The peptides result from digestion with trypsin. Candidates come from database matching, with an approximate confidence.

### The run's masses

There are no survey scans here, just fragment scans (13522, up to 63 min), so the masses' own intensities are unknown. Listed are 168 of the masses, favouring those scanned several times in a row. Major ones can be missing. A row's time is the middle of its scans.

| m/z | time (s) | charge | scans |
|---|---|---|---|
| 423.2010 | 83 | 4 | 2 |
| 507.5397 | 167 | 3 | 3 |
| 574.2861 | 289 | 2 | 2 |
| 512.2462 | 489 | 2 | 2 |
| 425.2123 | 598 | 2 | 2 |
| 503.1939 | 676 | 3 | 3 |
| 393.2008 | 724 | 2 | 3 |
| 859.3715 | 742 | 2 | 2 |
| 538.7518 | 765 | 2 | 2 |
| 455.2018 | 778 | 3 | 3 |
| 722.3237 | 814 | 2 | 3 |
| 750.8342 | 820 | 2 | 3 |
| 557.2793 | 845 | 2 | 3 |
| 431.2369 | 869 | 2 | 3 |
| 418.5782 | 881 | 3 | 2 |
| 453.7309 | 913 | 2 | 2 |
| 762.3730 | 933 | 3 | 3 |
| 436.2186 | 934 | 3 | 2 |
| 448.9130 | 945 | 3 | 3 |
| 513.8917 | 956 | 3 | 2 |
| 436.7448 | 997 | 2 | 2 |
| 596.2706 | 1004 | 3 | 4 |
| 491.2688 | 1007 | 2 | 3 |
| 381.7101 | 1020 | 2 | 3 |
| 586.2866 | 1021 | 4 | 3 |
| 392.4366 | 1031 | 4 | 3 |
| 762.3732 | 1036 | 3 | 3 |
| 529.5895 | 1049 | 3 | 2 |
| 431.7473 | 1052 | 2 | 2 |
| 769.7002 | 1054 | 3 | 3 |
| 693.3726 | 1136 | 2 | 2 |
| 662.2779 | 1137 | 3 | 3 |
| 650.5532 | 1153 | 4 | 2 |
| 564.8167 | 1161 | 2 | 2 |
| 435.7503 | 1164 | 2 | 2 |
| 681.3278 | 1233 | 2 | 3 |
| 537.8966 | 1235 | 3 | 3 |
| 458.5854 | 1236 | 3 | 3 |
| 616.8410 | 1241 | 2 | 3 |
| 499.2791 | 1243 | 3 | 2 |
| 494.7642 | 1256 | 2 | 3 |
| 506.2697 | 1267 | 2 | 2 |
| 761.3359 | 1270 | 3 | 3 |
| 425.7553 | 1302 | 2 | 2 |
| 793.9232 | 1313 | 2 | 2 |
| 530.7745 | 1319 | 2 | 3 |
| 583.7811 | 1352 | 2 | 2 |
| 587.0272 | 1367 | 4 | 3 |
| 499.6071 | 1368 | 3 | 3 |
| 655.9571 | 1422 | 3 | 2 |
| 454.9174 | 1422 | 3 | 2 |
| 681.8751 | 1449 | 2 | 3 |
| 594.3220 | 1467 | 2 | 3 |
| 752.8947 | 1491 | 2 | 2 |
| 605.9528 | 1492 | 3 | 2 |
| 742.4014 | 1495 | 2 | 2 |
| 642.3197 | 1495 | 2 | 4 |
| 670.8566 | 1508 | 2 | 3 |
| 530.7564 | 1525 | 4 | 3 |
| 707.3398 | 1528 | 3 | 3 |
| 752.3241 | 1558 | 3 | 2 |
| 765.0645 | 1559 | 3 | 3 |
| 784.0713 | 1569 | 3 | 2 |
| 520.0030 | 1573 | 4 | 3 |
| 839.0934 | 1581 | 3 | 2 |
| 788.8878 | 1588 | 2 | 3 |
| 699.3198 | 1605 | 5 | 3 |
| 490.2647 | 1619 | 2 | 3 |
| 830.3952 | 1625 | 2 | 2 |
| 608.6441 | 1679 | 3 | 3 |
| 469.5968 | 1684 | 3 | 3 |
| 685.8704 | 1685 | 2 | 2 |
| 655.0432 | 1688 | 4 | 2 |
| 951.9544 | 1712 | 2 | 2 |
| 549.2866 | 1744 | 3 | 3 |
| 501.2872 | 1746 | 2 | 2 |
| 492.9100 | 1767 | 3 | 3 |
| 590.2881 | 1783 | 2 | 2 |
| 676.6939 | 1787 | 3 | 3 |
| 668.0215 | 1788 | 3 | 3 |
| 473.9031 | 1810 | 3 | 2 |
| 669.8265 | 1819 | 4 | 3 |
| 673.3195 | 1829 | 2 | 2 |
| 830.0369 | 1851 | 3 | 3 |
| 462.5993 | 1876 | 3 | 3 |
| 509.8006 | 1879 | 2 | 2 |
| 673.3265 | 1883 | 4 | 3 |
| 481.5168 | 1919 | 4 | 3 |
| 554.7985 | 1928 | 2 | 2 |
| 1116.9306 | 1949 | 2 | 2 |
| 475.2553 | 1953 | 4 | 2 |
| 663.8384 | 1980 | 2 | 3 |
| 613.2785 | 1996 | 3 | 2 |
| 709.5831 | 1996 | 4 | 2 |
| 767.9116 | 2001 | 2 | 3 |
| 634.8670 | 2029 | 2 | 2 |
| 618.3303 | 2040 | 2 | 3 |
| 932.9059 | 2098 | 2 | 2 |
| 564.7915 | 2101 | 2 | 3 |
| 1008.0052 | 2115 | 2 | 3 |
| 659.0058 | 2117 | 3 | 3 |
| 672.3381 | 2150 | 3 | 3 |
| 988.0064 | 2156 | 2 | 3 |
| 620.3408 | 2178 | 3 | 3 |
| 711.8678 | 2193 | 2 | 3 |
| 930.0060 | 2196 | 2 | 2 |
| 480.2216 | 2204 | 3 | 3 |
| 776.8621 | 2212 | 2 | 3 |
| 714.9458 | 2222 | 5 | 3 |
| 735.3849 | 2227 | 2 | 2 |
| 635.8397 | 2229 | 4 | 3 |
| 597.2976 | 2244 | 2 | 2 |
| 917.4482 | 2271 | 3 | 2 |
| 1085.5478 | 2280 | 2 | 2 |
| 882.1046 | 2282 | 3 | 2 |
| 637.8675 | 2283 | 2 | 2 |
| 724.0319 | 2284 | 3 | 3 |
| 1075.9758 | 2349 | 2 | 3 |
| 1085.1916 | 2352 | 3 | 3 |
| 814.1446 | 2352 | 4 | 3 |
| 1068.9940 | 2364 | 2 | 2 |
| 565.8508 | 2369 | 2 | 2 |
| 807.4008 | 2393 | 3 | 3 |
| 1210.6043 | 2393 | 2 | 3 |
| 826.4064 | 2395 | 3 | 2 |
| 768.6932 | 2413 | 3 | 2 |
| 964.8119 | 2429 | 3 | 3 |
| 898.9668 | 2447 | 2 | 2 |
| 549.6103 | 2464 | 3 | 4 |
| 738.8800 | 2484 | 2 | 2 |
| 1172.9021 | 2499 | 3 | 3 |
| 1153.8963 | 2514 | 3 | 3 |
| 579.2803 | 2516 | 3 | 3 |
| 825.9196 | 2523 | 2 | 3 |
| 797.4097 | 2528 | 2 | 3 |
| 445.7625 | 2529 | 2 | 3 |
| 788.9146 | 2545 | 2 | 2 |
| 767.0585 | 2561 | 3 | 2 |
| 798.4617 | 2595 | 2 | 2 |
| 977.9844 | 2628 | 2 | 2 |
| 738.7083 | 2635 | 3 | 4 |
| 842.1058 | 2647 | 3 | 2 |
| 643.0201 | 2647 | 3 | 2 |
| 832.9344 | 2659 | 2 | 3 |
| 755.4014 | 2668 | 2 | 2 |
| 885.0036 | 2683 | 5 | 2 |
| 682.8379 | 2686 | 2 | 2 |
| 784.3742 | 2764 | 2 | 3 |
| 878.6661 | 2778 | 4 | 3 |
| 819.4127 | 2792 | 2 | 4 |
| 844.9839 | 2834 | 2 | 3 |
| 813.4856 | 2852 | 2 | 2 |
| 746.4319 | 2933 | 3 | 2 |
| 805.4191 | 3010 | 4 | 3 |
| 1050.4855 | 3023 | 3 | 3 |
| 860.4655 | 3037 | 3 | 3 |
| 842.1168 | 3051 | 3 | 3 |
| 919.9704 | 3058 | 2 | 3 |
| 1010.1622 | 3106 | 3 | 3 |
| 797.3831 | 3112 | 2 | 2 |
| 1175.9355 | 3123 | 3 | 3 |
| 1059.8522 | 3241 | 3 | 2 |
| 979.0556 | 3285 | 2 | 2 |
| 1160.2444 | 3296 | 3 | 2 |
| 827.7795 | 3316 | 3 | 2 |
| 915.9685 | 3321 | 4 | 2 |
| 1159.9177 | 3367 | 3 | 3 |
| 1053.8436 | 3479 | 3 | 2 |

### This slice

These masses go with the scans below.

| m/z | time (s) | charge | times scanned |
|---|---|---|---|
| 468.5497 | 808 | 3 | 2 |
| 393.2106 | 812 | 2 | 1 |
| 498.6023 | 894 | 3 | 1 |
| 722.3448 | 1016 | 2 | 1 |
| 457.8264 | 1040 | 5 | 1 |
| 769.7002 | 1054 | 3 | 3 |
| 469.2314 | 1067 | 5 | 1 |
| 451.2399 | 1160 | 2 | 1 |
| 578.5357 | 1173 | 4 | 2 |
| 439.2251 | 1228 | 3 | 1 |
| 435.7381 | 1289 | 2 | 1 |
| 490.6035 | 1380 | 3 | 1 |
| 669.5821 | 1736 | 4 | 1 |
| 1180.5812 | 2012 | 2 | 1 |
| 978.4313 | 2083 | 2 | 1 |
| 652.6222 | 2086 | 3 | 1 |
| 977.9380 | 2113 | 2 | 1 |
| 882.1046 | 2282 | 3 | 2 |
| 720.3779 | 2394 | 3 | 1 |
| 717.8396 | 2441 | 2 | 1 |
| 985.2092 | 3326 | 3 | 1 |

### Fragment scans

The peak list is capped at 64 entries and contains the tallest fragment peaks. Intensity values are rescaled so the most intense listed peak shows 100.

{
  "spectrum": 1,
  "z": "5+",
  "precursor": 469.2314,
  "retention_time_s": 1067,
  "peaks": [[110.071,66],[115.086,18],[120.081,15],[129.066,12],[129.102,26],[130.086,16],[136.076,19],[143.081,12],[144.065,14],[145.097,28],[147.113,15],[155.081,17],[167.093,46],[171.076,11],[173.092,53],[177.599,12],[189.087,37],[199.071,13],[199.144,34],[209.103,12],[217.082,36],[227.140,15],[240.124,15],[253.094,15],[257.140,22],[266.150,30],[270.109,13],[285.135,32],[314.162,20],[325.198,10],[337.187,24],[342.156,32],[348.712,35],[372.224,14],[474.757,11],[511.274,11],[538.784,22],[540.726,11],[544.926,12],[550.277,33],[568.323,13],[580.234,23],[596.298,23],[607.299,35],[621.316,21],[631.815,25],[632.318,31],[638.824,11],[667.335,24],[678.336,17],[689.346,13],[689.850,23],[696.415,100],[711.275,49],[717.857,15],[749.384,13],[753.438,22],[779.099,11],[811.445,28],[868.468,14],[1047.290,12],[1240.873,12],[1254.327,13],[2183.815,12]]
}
Peptide: HFPPAAATDTAADAH(cam)DPARPGAK (prob. 35%); else HFPPAAATDTAAD(cam)AHDPARPGAK (prob. 15%); else HFPPAAATDTAADAHD(cam)PARPGAK (prob. 15%); else none of these (prob. 35%)
Identified fragments under the best match: {"696.415": "y7", "110.071": "immonium H", "348.712": "y7++", "550.277": "b5", "285.135": "b2", "632.318": "y12++ isotope", "266.150": "PPA internal", "811.445": "y8", "129.102": "y1-H2O", "631.815": "y12++", "337.187": "PPAA internal", "667.335": "y13++", "596.298": "y11++", "538.784": "y10++", "257.140": "a2", "621.316": "b6", "130.086": "y1-NH3", "147.113": "y1", "120.081": "immonium F", "717.857": "y14++", "240.124": "b4++", "372.224": "y4", "325.198": "PAR internal"}

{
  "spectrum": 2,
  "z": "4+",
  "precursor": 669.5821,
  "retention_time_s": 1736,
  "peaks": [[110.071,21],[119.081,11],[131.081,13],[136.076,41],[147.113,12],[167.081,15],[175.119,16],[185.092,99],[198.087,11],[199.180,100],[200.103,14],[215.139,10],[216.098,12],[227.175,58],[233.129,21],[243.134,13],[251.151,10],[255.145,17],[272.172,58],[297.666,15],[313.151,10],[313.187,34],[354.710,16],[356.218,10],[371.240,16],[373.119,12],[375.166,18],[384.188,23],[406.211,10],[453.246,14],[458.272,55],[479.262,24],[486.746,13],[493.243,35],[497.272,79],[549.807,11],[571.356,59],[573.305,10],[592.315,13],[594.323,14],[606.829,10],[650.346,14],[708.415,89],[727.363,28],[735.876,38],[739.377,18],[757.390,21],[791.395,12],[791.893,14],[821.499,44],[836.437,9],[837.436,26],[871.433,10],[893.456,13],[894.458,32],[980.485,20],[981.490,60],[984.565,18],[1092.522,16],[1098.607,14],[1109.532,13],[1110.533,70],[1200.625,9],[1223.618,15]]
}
Peptide: (cam)-TMQALPYNTQGNSNNYLHLSVPR (prob. 55%); else none of these (prob. 45%)
Identified fragments: {"708.415": "y6", "571.356": "y5", "272.172": "y2", "458.272": "y4", "821.499": "y7", "136.076": "immonium Y", "735.876": "y13++", "313.187": "QAL internal", "727.363": "y13-NH3++", "110.071": "immonium H", "984.565": "y8", "375.166": "PYN internal", "255.145": "y2-NH3", "371.240": "y3", "354.710": "y6++", "175.119": "y1", "650.346": "y11++", "791.893": "y14-NH3++ isotope", "1098.607": "y9", "131.081": "a1", "791.395": "y14-NH3++", "549.807": "y9++", "606.829": "y10++"}

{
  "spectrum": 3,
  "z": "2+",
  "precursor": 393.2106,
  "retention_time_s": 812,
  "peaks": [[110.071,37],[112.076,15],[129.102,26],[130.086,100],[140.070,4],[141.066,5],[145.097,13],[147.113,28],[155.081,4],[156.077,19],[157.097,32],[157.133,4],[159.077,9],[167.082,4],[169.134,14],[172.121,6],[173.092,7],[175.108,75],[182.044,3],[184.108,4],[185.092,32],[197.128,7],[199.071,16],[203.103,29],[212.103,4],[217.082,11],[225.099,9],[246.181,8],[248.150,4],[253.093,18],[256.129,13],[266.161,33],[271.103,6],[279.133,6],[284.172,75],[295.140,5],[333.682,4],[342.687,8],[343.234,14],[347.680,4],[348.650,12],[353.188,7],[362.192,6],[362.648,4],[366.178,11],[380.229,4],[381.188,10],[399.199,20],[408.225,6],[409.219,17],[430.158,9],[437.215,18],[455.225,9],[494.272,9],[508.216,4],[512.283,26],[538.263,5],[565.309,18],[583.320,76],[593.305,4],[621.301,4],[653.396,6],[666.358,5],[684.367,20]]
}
Peptide: TTALDHK (prob. 99%)
Identified fragments: {"130.086": "y1-NH3", "583.320": "y5", "284.172": "y2", "175.108": "a2", "110.071": "immonium H", "266.161": "y2-H2O", "185.092": "b2-H2O", "203.103": "b2", "147.113": "y1", "512.283": "y4", "129.102": "y1-H2O", "684.367": "y6", "399.199": "y3", "437.215": "ALDH internal", "253.093": "DH internal", "565.309": "y5-H2O", "256.129": "b3-H2O", "145.097": "TA-CO internal", "366.178": "LDH internal", "381.188": "y3-H2O", "225.099": "DH-CO internal", "494.272": "y4-H2O", "342.687": "y6++", "173.092": "TA internal", "666.358": "y6-H2O", "621.301": "b6-H2O", "333.682": "y6-H2O++", "155.081": "TA-H2O internal"}

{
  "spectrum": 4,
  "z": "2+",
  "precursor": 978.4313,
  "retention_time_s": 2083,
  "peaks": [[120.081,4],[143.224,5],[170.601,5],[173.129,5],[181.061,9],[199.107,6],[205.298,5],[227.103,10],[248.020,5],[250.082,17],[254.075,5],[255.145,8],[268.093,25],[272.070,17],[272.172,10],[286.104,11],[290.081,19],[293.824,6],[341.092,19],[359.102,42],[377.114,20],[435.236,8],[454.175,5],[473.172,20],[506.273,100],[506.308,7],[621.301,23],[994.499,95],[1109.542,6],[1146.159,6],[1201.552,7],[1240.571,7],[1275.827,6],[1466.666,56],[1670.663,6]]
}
Peptide: EC(cam)SIPEMDPYLN(deam)AYPR (prob. 99%)
Identified fragments: {"506.273": "y4", "994.499": "y8", "1466.666": "y12", "359.102": "b3-H2O", "621.301": "y5", "473.172": "PEMD internal", "377.114": "b3", "290.081": "b2", "272.070": "b2-H2O", "272.172": "y2", "227.103": "PE internal", "255.145": "y2-NH3", "435.236": "y3", "1240.571": "y10", "199.107": "PE-CO internal"}

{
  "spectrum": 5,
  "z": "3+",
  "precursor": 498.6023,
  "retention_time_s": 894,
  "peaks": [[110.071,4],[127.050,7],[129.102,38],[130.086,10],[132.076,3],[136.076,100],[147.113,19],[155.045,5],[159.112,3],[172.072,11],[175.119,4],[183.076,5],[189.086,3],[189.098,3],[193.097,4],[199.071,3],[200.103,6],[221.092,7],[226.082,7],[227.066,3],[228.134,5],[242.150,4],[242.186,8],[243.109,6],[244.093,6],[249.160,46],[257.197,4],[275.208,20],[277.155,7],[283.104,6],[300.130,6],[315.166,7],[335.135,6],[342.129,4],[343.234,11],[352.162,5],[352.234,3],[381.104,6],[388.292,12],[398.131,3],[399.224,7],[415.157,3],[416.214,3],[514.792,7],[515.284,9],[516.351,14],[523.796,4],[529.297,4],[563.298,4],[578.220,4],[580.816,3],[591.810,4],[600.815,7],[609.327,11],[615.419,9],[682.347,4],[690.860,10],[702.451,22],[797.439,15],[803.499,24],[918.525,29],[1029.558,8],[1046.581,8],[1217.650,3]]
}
Peptide: IYGNQDTSVQLKK (prob. 99%)
Identified fragments: {"136.076": "immonium Y", "249.160": "a2", "129.102": "y1-H2O", "918.525": "y8", "803.499": "y7", "702.451": "y6", "275.208": "y2", "147.113": "y1", "516.351": "y4", "388.292": "y3", "172.072": "GN internal", "609.327": "y11++", "690.860": "y12++", "130.086": "y1-NH3", "615.419": "y5", "515.284": "y9-NH3++", "1029.558": "y9-NH3", "1046.581": "y9", "242.186": "LK internal", "600.815": "y11-NH3++", "315.166": "SVQ internal", "277.155": "b2", "514.792": "y9-H2O++", "221.092": "YG internal", "243.109": "NQ internal", "244.093": "QD internal", "335.135": "YGN internal", "300.130": "GNQ internal", "228.134": "VQ internal", "193.097": "YG-CO internal", "242.150": "QL internal", "682.347": "y12-NH3++", "257.197": "y2-H2O", "523.796": "y9++", "1217.650": "y11", "415.157": "GNQD internal", "416.214": "TSVQ internal", "189.086": "TS internal", "580.816": "y10++"}

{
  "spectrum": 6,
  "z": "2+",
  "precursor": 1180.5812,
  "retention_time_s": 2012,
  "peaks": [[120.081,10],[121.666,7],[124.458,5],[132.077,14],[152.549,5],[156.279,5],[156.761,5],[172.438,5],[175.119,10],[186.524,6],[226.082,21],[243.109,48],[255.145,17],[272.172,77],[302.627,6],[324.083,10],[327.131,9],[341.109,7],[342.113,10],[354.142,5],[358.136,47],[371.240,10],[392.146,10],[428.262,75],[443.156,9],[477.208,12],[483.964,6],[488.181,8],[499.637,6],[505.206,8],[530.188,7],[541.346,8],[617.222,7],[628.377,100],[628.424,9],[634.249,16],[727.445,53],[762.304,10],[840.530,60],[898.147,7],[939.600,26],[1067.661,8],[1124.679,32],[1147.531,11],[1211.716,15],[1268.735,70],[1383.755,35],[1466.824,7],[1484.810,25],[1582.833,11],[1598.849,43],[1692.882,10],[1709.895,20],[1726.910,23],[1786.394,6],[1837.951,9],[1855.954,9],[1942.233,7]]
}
Peptide: NQDFEQNTDGSGQVIVSIGVPR (prob. 99%)
Identified fragments: {"628.377": "y6", "272.172": "y2", "428.262": "y4", "1268.735": "y13", "840.530": "y8", "727.445": "y7", "243.109": "b2", "358.136": "b3", "1598.849": "y16", "1383.755": "y14", "1124.679": "y11", "939.600": "y9", "1484.810": "y15", "1726.910": "y17", "226.082": "b2-NH3", "1709.895": "y17-NH3", "255.145": "y2-NH3", "634.249": "b5", "1211.716": "y12", "477.208": "a4", "371.240": "y3", "120.081": "immonium F", "175.119": "y1", "762.304": "b6", "392.146": "DFE internal", "1837.951": "y18-H2O", "1855.954": "y18", "1067.661": "y10", "541.346": "y5", "488.181": "b4-NH3", "505.206": "b4", "341.109": "b3-NH3", "617.222": "b5-NH3"}

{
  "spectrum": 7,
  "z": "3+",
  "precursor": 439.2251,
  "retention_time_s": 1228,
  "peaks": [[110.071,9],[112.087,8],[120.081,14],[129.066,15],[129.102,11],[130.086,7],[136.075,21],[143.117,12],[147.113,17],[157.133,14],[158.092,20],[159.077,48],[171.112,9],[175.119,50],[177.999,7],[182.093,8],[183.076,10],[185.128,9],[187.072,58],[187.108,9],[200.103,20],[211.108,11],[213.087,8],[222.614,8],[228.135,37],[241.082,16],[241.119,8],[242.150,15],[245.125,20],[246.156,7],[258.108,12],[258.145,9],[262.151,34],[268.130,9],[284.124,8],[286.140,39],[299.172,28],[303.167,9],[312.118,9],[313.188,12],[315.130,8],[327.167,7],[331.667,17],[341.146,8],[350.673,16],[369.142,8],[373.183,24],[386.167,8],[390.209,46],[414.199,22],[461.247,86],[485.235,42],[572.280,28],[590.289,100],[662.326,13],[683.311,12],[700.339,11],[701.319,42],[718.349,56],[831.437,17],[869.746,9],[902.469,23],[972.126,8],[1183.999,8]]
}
Peptide: DAVQALQEAQSR (prob. 99%)
Identified fragments: {"590.289": "y5", "461.247": "y4", "187.072": "b2", "718.349": "y6", "175.119": "y1", "159.077": "a2", "390.209": "y3", "485.235": "b5", "701.319": "y6-NH3", "286.140": "b3", "228.135": "VQ internal", "262.151": "y2", "572.280": "y5-H2O", "299.172": "AVQ internal", "373.183": "y3-NH3", "902.469": "y8", "414.199": "b4", "245.125": "y2-NH3", "158.092": "y1-NH3", "200.103": "QA internal", "831.437": "y7", "350.673": "y6-H2O++", "242.150": "LQ internal", "157.133": "AL-CO internal", "143.117": "AV-CO internal", "313.188": "QAL internal", "258.108": "QE internal", "700.339": "y6-H2O", "171.112": "AV internal", "258.145": "a3", "268.130": "b3-H2O", "185.128": "AL internal", "112.087": "immonium R-NH3", "222.614": "y4-NH3++"}

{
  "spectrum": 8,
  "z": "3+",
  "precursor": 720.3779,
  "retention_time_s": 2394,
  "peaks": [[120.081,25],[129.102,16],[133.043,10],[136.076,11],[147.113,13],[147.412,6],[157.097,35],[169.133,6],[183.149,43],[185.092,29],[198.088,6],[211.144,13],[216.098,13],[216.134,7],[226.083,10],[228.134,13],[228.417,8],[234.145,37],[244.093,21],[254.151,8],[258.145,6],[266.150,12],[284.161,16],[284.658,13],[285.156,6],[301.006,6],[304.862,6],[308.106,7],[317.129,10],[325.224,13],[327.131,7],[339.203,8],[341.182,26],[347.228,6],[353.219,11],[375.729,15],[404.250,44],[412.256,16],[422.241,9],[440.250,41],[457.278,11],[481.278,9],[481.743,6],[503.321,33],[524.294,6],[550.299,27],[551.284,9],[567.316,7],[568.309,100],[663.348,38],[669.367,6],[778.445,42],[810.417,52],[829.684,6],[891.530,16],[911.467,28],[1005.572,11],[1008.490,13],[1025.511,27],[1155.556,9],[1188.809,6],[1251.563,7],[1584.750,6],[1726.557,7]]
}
Peptide: SPVGVQPILNENTFC(cam)VGLSK (prob. 99%)
Identified fragments: {"568.309": "b6", "810.417": "y7", "404.250": "y4", "183.149": "PI-CO internal", "778.445": "b8", "440.250": "b5", "663.348": "y6", "234.145": "y2", "157.097": "a2", "503.321": "y5", "185.092": "b2", "911.467": "y8", "1025.511": "y9", "550.299": "b6-H2O", "341.182": "b4", "120.081": "immonium F", "244.093": "NE internal", "129.102": "y1-H2O", "284.161": "b3", "412.256": "a5", "891.530": "b9", "216.098": "NT internal", "147.113": "y1", "211.144": "PI internal", "1008.490": "y9-NH3", "228.134": "VQ internal", "266.150": "b3-H2O", "1005.572": "b10", "353.219": "PVGV internal", "133.043": "immonium C(cam)", "317.129": "C(cam)VG internal", "226.083": "NE-H2O internal", "422.241": "b5-H2O", "481.278": "PVGVQ internal", "551.284": "b6-NH3", "254.151": "PVG internal", "339.203": "QPI internal", "567.316": "PILNE internal", "1251.563": "y11-NH3", "216.134": "y2-H2O", "308.106": "FC(cam) internal", "347.228": "y3", "198.088": "NT-H2O internal", "285.156": "GVQ internal", "258.145": "GLS internal"}

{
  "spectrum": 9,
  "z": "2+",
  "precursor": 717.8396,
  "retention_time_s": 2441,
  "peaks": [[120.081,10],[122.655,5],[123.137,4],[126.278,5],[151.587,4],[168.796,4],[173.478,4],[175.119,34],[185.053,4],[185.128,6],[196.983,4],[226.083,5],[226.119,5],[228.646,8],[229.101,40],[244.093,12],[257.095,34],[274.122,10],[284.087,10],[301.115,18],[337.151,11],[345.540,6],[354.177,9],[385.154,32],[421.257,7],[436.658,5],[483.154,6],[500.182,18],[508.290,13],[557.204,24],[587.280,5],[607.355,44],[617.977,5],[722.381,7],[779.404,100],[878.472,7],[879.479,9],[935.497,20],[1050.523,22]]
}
Peptide: C(pyrocam)LQDGVGDVSFVR (prob. 75%); else none of these (prob. 25%)
Identified fragments: {"779.404": "y7", "607.355": "y5", "229.101": "a2", "257.095": "b2", "175.119": "y1", "385.154": "b3", "557.204": "b5", "1050.523": "y10", "935.497": "y9", "301.115": "QDG internal", "500.182": "b4", "508.290": "y4", "244.093": "QD internal", "120.081": "immonium F", "722.381": "y6", "421.257": "y3", "878.472": "y8", "483.154": "b4-NH3"}

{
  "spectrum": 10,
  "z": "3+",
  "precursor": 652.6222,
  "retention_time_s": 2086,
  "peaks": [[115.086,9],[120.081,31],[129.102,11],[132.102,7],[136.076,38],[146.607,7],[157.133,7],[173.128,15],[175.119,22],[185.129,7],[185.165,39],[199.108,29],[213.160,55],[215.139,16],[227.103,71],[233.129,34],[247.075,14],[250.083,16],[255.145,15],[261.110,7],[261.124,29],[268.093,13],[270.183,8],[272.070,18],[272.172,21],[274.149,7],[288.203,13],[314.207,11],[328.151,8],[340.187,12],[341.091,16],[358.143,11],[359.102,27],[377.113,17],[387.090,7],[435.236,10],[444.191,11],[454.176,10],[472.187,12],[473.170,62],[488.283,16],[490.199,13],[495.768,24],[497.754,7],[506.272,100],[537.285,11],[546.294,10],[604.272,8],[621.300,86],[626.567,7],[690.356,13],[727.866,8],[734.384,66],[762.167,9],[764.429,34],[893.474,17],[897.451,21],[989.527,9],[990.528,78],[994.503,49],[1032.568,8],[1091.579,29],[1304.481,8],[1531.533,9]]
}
Same neutral mass as scan 4, at another charge and at about the same time. Recurring here: that scan's b3, y2, y3, y4, y5 and y8.
Peptide: EC(cam)SIPEMDPYLN(deam)AYPR (prob. 99%)
Identified fragments: {"506.272": "y4", "621.300": "y5", "734.384": "y6", "473.170": "PEMD internal", "994.503": "y8", "136.076": "immonium Y", "359.102": "b3-H2O", "175.119": "y1", "272.172": "y2", "897.451": "y7", "272.070": "b2-H2O", "377.113": "b3", "255.145": "y2-NH3", "490.199": "b4", "472.187": "b4-H2O", "340.187": "IPE internal", "358.143": "PEM internal", "435.236": "y3", "604.272": "y5-NH3", "497.754": "y8++"}

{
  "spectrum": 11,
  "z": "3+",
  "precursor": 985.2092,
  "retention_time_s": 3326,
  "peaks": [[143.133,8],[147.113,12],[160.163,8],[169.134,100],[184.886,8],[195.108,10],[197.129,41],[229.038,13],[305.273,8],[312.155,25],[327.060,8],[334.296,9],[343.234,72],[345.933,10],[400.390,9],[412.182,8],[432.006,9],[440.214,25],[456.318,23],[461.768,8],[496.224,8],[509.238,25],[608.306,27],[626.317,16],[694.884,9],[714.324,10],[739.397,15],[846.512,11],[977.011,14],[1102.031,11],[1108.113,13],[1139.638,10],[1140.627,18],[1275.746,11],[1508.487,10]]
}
Peptide: (+26)-AVDQSVLLMRPEAELSAATVYNLLPVK (prob. 40%); else none of these (prob. 60%)
Identified fragments: {"169.134": "a2", "343.234": "y3", "197.129": "b2", "608.306": "b6-H2O", "312.155": "b3", "440.214": "b4", "509.238": "b5-H2O", "456.318": "y4", "626.317": "b6", "739.397": "b7", "1108.113": "y20++", "147.113": "y1", "846.512": "y7"}

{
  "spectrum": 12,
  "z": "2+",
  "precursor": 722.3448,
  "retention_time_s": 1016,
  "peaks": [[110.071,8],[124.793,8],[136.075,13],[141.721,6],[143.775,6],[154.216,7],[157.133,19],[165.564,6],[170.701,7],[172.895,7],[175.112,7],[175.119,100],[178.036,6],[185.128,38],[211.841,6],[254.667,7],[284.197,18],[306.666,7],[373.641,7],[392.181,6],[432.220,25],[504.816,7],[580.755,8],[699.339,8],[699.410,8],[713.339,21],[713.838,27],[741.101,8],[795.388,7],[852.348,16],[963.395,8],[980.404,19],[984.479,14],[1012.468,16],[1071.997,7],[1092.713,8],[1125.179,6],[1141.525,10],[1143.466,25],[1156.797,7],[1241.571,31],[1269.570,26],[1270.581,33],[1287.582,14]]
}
Peptide: unassigned

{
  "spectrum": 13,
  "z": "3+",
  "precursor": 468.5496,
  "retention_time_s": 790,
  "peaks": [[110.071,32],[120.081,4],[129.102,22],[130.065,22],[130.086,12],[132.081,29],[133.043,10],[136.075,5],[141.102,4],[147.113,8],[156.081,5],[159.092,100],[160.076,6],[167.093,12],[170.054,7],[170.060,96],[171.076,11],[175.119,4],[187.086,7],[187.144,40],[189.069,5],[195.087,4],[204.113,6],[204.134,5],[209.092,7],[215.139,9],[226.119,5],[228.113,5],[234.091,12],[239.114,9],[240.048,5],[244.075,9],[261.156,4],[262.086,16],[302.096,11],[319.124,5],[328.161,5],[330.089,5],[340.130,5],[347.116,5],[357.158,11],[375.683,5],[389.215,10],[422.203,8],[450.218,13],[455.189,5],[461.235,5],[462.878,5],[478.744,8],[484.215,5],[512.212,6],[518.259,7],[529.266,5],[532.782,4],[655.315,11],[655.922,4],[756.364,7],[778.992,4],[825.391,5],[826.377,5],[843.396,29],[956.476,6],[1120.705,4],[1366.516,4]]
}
Peptide: WC(cam)TISTH(cam)EANK (prob. 55%); else WC(cam)TISTHE(cam)ANK (prob. 15%); else none of these (prob. 30%)
Identified fragments under the best match: {"159.092": "immonium W", "110.071": "immonium H", "843.396": "y7", "129.102": "y1-H2O", "130.086": "y1-NH3", "655.315": "y5", "133.043": "immonium C(cam)", "147.113": "y1", "478.744": "y8++", "422.203": "y7++", "756.364": "y6", "512.212": "STH(cam)E internal", "956.476": "y8", "319.124": "a2", "462.878": "precursor-NH3+++", "347.116": "b2", "328.161": "y5++", "529.266": "y9++", "461.235": "y4", "825.391": "y7-H2O", "261.156": "y2"}

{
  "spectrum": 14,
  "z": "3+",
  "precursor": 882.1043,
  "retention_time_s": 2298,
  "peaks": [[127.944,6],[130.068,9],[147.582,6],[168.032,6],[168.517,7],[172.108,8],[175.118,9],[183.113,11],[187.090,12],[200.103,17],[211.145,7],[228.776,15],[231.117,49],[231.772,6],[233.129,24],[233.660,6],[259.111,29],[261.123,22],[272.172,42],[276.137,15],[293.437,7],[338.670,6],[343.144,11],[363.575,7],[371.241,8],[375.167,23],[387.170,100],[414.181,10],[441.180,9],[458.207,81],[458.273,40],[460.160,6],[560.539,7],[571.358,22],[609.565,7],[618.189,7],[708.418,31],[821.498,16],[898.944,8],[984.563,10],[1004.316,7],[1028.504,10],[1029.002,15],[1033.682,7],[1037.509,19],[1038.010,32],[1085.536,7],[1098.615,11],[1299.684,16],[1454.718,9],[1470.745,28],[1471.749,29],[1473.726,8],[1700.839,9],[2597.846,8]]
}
Peptide: (+26)-TMQALPYNTQGNSNNYLHLSVPR (prob. 85%); else none of these (prob. 15%)
Identified fragments: {"387.170": "b3", "458.207": "b4", "231.117": "a2", "272.172": "y2", "458.273": "y4", "1038.010": "y18++ isotope", "708.418": "y6", "1471.749": "y13 isotope", "259.111": "b2", "1470.745": "y13", "233.129": "PY-CO internal", "375.167": "PYN internal", "261.123": "PY internal", "571.358": "y5", "1037.509": "y18++", "200.103": "QA internal", "821.498": "y7", "1299.684": "y11", "1029.002": "y18-NH3++", "1098.615": "y9", "984.563": "y8", "441.180": "b4-NH3", "175.118": "y1", "898.944": "y16-NH3++", "172.108": "QA-CO internal", "371.241": "y3", "1085.536": "y19-NH3++", "211.145": "LP internal"}

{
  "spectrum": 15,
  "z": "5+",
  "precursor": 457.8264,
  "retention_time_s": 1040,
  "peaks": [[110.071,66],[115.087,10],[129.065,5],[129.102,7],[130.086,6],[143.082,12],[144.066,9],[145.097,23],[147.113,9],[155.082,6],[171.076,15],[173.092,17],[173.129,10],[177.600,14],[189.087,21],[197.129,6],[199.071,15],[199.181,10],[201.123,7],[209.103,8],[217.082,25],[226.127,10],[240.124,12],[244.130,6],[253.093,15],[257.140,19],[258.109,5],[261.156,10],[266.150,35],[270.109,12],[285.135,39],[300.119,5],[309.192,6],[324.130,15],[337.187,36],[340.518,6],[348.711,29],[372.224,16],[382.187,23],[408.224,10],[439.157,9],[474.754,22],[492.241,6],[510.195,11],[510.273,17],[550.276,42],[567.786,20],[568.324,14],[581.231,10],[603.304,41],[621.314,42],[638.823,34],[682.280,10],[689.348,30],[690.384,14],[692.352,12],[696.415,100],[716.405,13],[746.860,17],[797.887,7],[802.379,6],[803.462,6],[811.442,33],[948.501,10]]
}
Peptide: HFPPAAATDTAADAHDPARPGAK (prob. 99%)
Identified fragments: {"696.415": "y7", "110.071": "immonium H", "550.276": "b5", "621.314": "b6", "603.304": "y12++", "285.135": "b2", "337.187": "PPAA internal", "266.150": "PPA internal", "638.823": "y13++", "811.442": "y8", "689.348": "y14++", "348.711": "y7++", "217.082": "TD internal", "145.097": "AT-CO internal", "382.187": "b3", "474.754": "y9++", "189.087": "TD-CO internal", "567.786": "y11++", "257.140": "a2", "510.273": "y10++", "746.860": "y15++", "173.092": "AT internal", "372.224": "y4", "199.071": "TD-H2O internal", "324.130": "DAH internal", "253.093": "HD internal", "143.082": "AA internal", "240.124": "b4++", "692.352": "b7", "948.501": "y9", "115.087": "AA-CO internal", "408.224": "PPAAA internal", "439.157": "DAHD internal", "147.113": "y1", "209.103": "AH internal", "129.102": "y1-H2O", "201.123": "y2-NH3", "340.518": "y10+++", "155.082": "PG internal", "130.086": "y1-NH3", "244.130": "AAT internal", "258.109": "AAD internal", "129.065": "GA internal"}

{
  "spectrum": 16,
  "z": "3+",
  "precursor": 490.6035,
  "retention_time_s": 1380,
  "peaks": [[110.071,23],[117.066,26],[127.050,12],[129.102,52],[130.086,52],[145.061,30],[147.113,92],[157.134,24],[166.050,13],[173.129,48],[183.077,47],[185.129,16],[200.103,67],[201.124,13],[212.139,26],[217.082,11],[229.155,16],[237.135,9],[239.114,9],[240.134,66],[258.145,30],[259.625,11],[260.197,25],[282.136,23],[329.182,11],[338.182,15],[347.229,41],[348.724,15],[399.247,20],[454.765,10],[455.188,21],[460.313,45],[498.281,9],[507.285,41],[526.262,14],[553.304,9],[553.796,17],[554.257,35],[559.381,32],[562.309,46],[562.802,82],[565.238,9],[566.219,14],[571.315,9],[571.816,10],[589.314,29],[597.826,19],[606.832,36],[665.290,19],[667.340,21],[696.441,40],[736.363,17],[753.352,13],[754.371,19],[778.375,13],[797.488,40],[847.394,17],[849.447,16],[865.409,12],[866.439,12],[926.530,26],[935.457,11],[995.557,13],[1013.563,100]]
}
Peptide: GSIAQSETHVLSIK (prob. 99%)
Identified fragments: {"1013.563": "y9", "147.113": "y1", "562.802": "y10-NH3++", "200.103": "AQ internal", "240.134": "b3-H2O", "130.086": "y1-NH3", "129.102": "y1-H2O", "173.129": "SI-CO internal", "562.309": "y10-H2O++", "460.313": "y4", "347.229": "y3", "507.285": "y9++", "696.441": "y6", "797.488": "y7", "606.832": "y11++", "559.381": "y5", "145.061": "b2", "258.145": "b3", "117.066": "a2", "926.530": "y8", "260.197": "y2", "157.134": "IA-CO internal", "110.071": "immonium H", "455.188": "SETH internal", "399.247": "y7++", "597.826": "y11-H2O++", "185.129": "IA internal", "348.724": "y6++", "338.182": "THV internal", "526.262": "b6-H2O", "201.124": "SI internal", "995.557": "y9-H2O", "127.050": "b2-H2O", "217.082": "SE internal", "329.182": "b4", "571.816": "y10++ isotope", "454.765": "y8-H2O++", "571.315": "y10++", "498.281": "y9-H2O++", "237.135": "HV internal", "239.114": "TH internal"}

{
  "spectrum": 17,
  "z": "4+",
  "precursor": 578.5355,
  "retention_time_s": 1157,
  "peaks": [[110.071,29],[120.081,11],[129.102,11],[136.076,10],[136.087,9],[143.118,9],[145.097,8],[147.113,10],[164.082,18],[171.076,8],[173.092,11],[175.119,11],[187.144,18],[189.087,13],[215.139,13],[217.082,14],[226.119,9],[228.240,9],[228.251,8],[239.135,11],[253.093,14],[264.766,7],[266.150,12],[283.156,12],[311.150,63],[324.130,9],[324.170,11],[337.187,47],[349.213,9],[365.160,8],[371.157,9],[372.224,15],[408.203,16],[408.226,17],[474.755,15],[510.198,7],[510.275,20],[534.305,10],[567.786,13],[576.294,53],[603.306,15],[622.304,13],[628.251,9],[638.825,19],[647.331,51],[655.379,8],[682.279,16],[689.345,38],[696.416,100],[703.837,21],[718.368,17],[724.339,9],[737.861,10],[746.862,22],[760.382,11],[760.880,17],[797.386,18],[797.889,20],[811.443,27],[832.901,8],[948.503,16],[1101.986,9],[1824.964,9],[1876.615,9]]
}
Compared with scan 15, the neutral mass is about 26.02 Da heavier. Shared peaks include that scan's y9, y9++, y10++, y11++, y12++, y13++, y14++ and y15++. Moved by the same mass: scan 15's b2 to 311.150, b3 to 408.203, b5 to 576.294, b6 to 647.331, b7 to 718.368.
Peptide: (+26)-HFPPAAATDTAADAHDPARPGAK (prob. 85%); else none of these (prob. 15%)
Identified fragments: {"696.416": "y7", "311.150": "b2", "576.294": "b5", "647.331": "b6", "337.187": "PPAA internal", "689.345": "y14++", "110.071": "immonium H", "811.443": "y8", "746.862": "y15++", "797.889": "y16++ isotope", "510.275": "y10++", "638.825": "y13++", "797.386": "y16++", "164.082": "b1", "718.368": "b7", "408.226": "PPAAA internal", "408.203": "b3", "948.503": "y9", "474.755": "y9++", "603.306": "y12++", "372.224": "y4", "253.093": "HD internal", "217.082": "TD internal", "567.786": "y11++", "189.087": "TD-CO internal", "266.150": "PPA internal", "283.156": "a2", "324.170": "b6++", "173.092": "AT internal", "120.081": "immonium F", "129.102": "y1-H2O", "147.113": "y1", "737.861": "y15-H2O++", "136.087": "a1", "226.119": "PGA internal", "324.130": "DAH internal", "832.901": "y17++", "145.097": "AT-CO internal"}

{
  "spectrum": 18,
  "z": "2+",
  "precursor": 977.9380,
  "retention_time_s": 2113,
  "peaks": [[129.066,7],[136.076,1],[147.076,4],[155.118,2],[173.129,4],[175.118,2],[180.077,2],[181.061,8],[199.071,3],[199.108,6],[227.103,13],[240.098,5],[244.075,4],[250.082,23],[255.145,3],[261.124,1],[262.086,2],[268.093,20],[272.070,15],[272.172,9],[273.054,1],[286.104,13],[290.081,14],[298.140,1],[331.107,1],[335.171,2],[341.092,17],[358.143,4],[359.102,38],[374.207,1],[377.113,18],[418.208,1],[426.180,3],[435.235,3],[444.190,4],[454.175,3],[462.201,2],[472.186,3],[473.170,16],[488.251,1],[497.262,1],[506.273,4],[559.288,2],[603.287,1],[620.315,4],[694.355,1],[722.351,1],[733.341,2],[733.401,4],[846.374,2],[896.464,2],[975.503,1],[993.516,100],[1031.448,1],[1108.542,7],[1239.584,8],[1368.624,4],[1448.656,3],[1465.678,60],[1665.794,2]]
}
Against scan 10, the neutral mass is about 0.98 Da lighter. Shared peaks include scan 10's b3, y1, y2, y3 and y4. Moved by the same mass, divided by the ion's charge: scan 10's y5 to 620.315, y6 to 733.401, y7 to 896.464, y8 to 993.516, y8++ to 497.262.
Peptide: EC(cam)SIPEMDPYLNAYPR (prob. 99%)
Identified fragments: {"993.516": "y8", "1465.678": "y12", "359.102": "b3-H2O", "377.113": "b3", "473.170": "PEMD internal", "272.070": "b2-H2O", "290.081": "b2", "227.103": "PE internal", "272.172": "y2", "1239.584": "y10", "1108.542": "y9", "199.108": "PE-CO internal", "620.315": "y5", "506.273": "y4", "1368.624": "y11", "733.401": "y6", "358.143": "PEM internal", "472.186": "b4-H2O", "435.235": "y3", "1448.656": "y12-NH3", "255.145": "y2-NH3", "1665.794": "y14", "262.086": "a2", "559.288": "PYLNA internal", "175.118": "y1", "896.464": "y7", "733.341": "y12++", "722.351": "PYLNAY internal", "374.207": "PYL internal", "488.251": "PYLN internal", "603.287": "y5-NH3", "136.076": "immonium Y", "261.124": "PY internal", "418.208": "y3-NH3", "497.262": "y8++"}

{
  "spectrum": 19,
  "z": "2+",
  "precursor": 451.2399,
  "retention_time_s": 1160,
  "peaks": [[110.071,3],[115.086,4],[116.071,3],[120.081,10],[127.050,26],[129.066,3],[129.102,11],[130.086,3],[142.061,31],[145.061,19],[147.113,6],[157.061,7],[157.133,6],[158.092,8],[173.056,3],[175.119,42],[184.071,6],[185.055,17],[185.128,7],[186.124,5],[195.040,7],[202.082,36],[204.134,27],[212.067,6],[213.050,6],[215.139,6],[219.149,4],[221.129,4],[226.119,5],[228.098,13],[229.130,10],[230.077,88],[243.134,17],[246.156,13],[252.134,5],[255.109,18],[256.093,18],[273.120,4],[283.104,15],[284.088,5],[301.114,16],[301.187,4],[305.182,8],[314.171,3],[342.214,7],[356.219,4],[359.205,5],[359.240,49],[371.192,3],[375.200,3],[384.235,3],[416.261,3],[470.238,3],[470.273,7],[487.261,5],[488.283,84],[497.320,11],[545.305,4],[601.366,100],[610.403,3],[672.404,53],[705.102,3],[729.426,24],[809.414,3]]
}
Peptide: D(cam)GALELAR (prob. 55%); else (cam)-DGALELAR (prob. 35%)
Identified fragments under the best match: {"601.366": "y5", "230.077": "b2", "488.283": "y4", "672.404": "y6", "359.240": "y3", "175.119": "y1", "202.082": "a2", "729.426": "y7", "145.061": "a1", "243.134": "LE internal", "301.114": "b3", "283.104": "b3-H2O", "246.156": "y2", "229.130": "y2-NH3", "158.092": "y1-NH3", "185.128": "AL internal", "470.273": "y4-H2O", "342.214": "y3-NH3", "215.139": "LE-CO internal", "157.133": "AL-CO internal", "212.067": "b2-H2O", "301.187": "y5++", "273.120": "a3", "356.219": "LEL internal", "129.066": "GA internal", "371.192": "GALE internal", "314.171": "ALE internal"}

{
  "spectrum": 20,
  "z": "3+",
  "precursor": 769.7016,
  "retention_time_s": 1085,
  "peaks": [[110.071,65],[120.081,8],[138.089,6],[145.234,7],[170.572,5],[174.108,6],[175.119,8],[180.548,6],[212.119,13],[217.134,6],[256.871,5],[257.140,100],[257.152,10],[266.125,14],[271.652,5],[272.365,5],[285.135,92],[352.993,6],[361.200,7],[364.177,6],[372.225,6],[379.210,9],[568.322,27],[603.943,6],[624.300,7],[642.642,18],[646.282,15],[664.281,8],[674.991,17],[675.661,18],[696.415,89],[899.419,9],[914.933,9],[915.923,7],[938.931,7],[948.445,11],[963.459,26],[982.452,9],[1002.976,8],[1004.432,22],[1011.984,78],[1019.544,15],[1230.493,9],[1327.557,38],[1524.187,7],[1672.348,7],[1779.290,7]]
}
Peptide: HFPPAAATDTAADAHDPARPGAK, carrying a sodium ion in place of a proton (+21.982 Da) at an undetermined site (prob. 40%); else none of these (prob. 60%)
Identified fragments: {"257.140": "a2", "285.135": "b2", "696.415": "y7", "1011.984": "y21++", "110.071": "immonium H", "963.459": "y20++", "642.642": "y20+++", "674.991": "y21+++", "1019.544": "y10", "914.933": "y19++", "1002.976": "y21-H2O++", "120.081": "immonium F", "372.225": "y4", "138.089": "y3++", "364.177": "b3-H2O"}

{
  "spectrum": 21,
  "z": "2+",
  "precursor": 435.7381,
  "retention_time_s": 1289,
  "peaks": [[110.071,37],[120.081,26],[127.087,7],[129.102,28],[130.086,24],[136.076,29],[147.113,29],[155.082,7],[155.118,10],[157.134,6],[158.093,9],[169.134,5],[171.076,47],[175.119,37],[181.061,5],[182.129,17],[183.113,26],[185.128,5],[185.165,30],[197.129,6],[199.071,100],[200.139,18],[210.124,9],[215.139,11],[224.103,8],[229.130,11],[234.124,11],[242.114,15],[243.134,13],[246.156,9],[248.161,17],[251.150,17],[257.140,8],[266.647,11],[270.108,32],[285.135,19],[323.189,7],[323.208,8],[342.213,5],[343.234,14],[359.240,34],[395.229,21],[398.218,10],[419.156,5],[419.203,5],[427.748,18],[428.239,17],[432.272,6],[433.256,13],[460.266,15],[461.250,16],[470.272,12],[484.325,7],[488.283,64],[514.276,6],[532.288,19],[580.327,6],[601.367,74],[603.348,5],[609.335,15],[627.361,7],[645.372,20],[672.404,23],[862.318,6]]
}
Peptide: (+26)-DGALELAR (prob. 85%); else none of these (prob. 15%)
Identified fragments: {"199.071": "b2", "601.367": "y5", "488.283": "y4", "171.076": "a2", "175.119": "y1", "359.240": "y3", "270.108": "b3", "672.404": "y6", "242.114": "a3", "243.134": "LE internal", "470.272": "y4-H2O", "229.130": "y2-NH3", "215.139": "LE-CO internal", "246.156": "y2", "158.093": "y1-NH3", "157.134": "AL-CO internal", "342.213": "y3-NH3", "181.061": "b2-H2O", "185.128": "AL internal"}

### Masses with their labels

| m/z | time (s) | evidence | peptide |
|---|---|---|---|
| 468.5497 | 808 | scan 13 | WC(cam)TISTH(cam)EANK (uncertain) |
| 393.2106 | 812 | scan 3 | TTALDHK |
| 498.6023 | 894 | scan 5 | IYGNQDTSVQLKK |
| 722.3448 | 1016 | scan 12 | no label |
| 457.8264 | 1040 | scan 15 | HFPPAAATDTAADAHDPARPGAK |
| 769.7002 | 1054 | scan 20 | HFPPAAATDTAADAHDPARPGAK with a sodium ion in place of a proton (+21.982 Da) (unlocalised) (only a guess) |
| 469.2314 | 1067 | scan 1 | HFPPAAATDTAADAH(cam)DPARPGAK (only a guess) |
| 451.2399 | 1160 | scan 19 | D(cam)GALELAR (site uncertain) |
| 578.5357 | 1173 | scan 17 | (+26)-HFPPAAATDTAADAHDPARPGAK |
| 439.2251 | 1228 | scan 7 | DAVQALQEAQSR |
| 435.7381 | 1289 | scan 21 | (+26)-DGALELAR |
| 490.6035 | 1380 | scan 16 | GSIAQSETHVLSIK |
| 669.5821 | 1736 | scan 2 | (cam)-TMQALPYNTQGNSNNYLHLSVPR (uncertain) |
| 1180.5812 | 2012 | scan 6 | NQDFEQNTDGSGQVIVSIGVPR |
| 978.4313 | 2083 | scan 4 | EC(cam)SIPEMDPYLN(deam)AYPR |
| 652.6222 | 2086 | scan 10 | EC(cam)SIPEMDPYLN(deam)AYPR |
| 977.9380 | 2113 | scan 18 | EC(cam)SIPEMDPYLNAYPR |
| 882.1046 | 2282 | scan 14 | (+26)-TMQALPYNTQGNSNNYLHLSVPR |
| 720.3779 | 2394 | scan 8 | SPVGVQPILNENTFC(cam)VGLSK |
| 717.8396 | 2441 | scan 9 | C(pyrocam)LQDGVGDVSFVR (uncertain) |
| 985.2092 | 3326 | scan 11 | (+26)-AVDQSVLLMRPEAELSAATVYNLLPVK (only a guess) |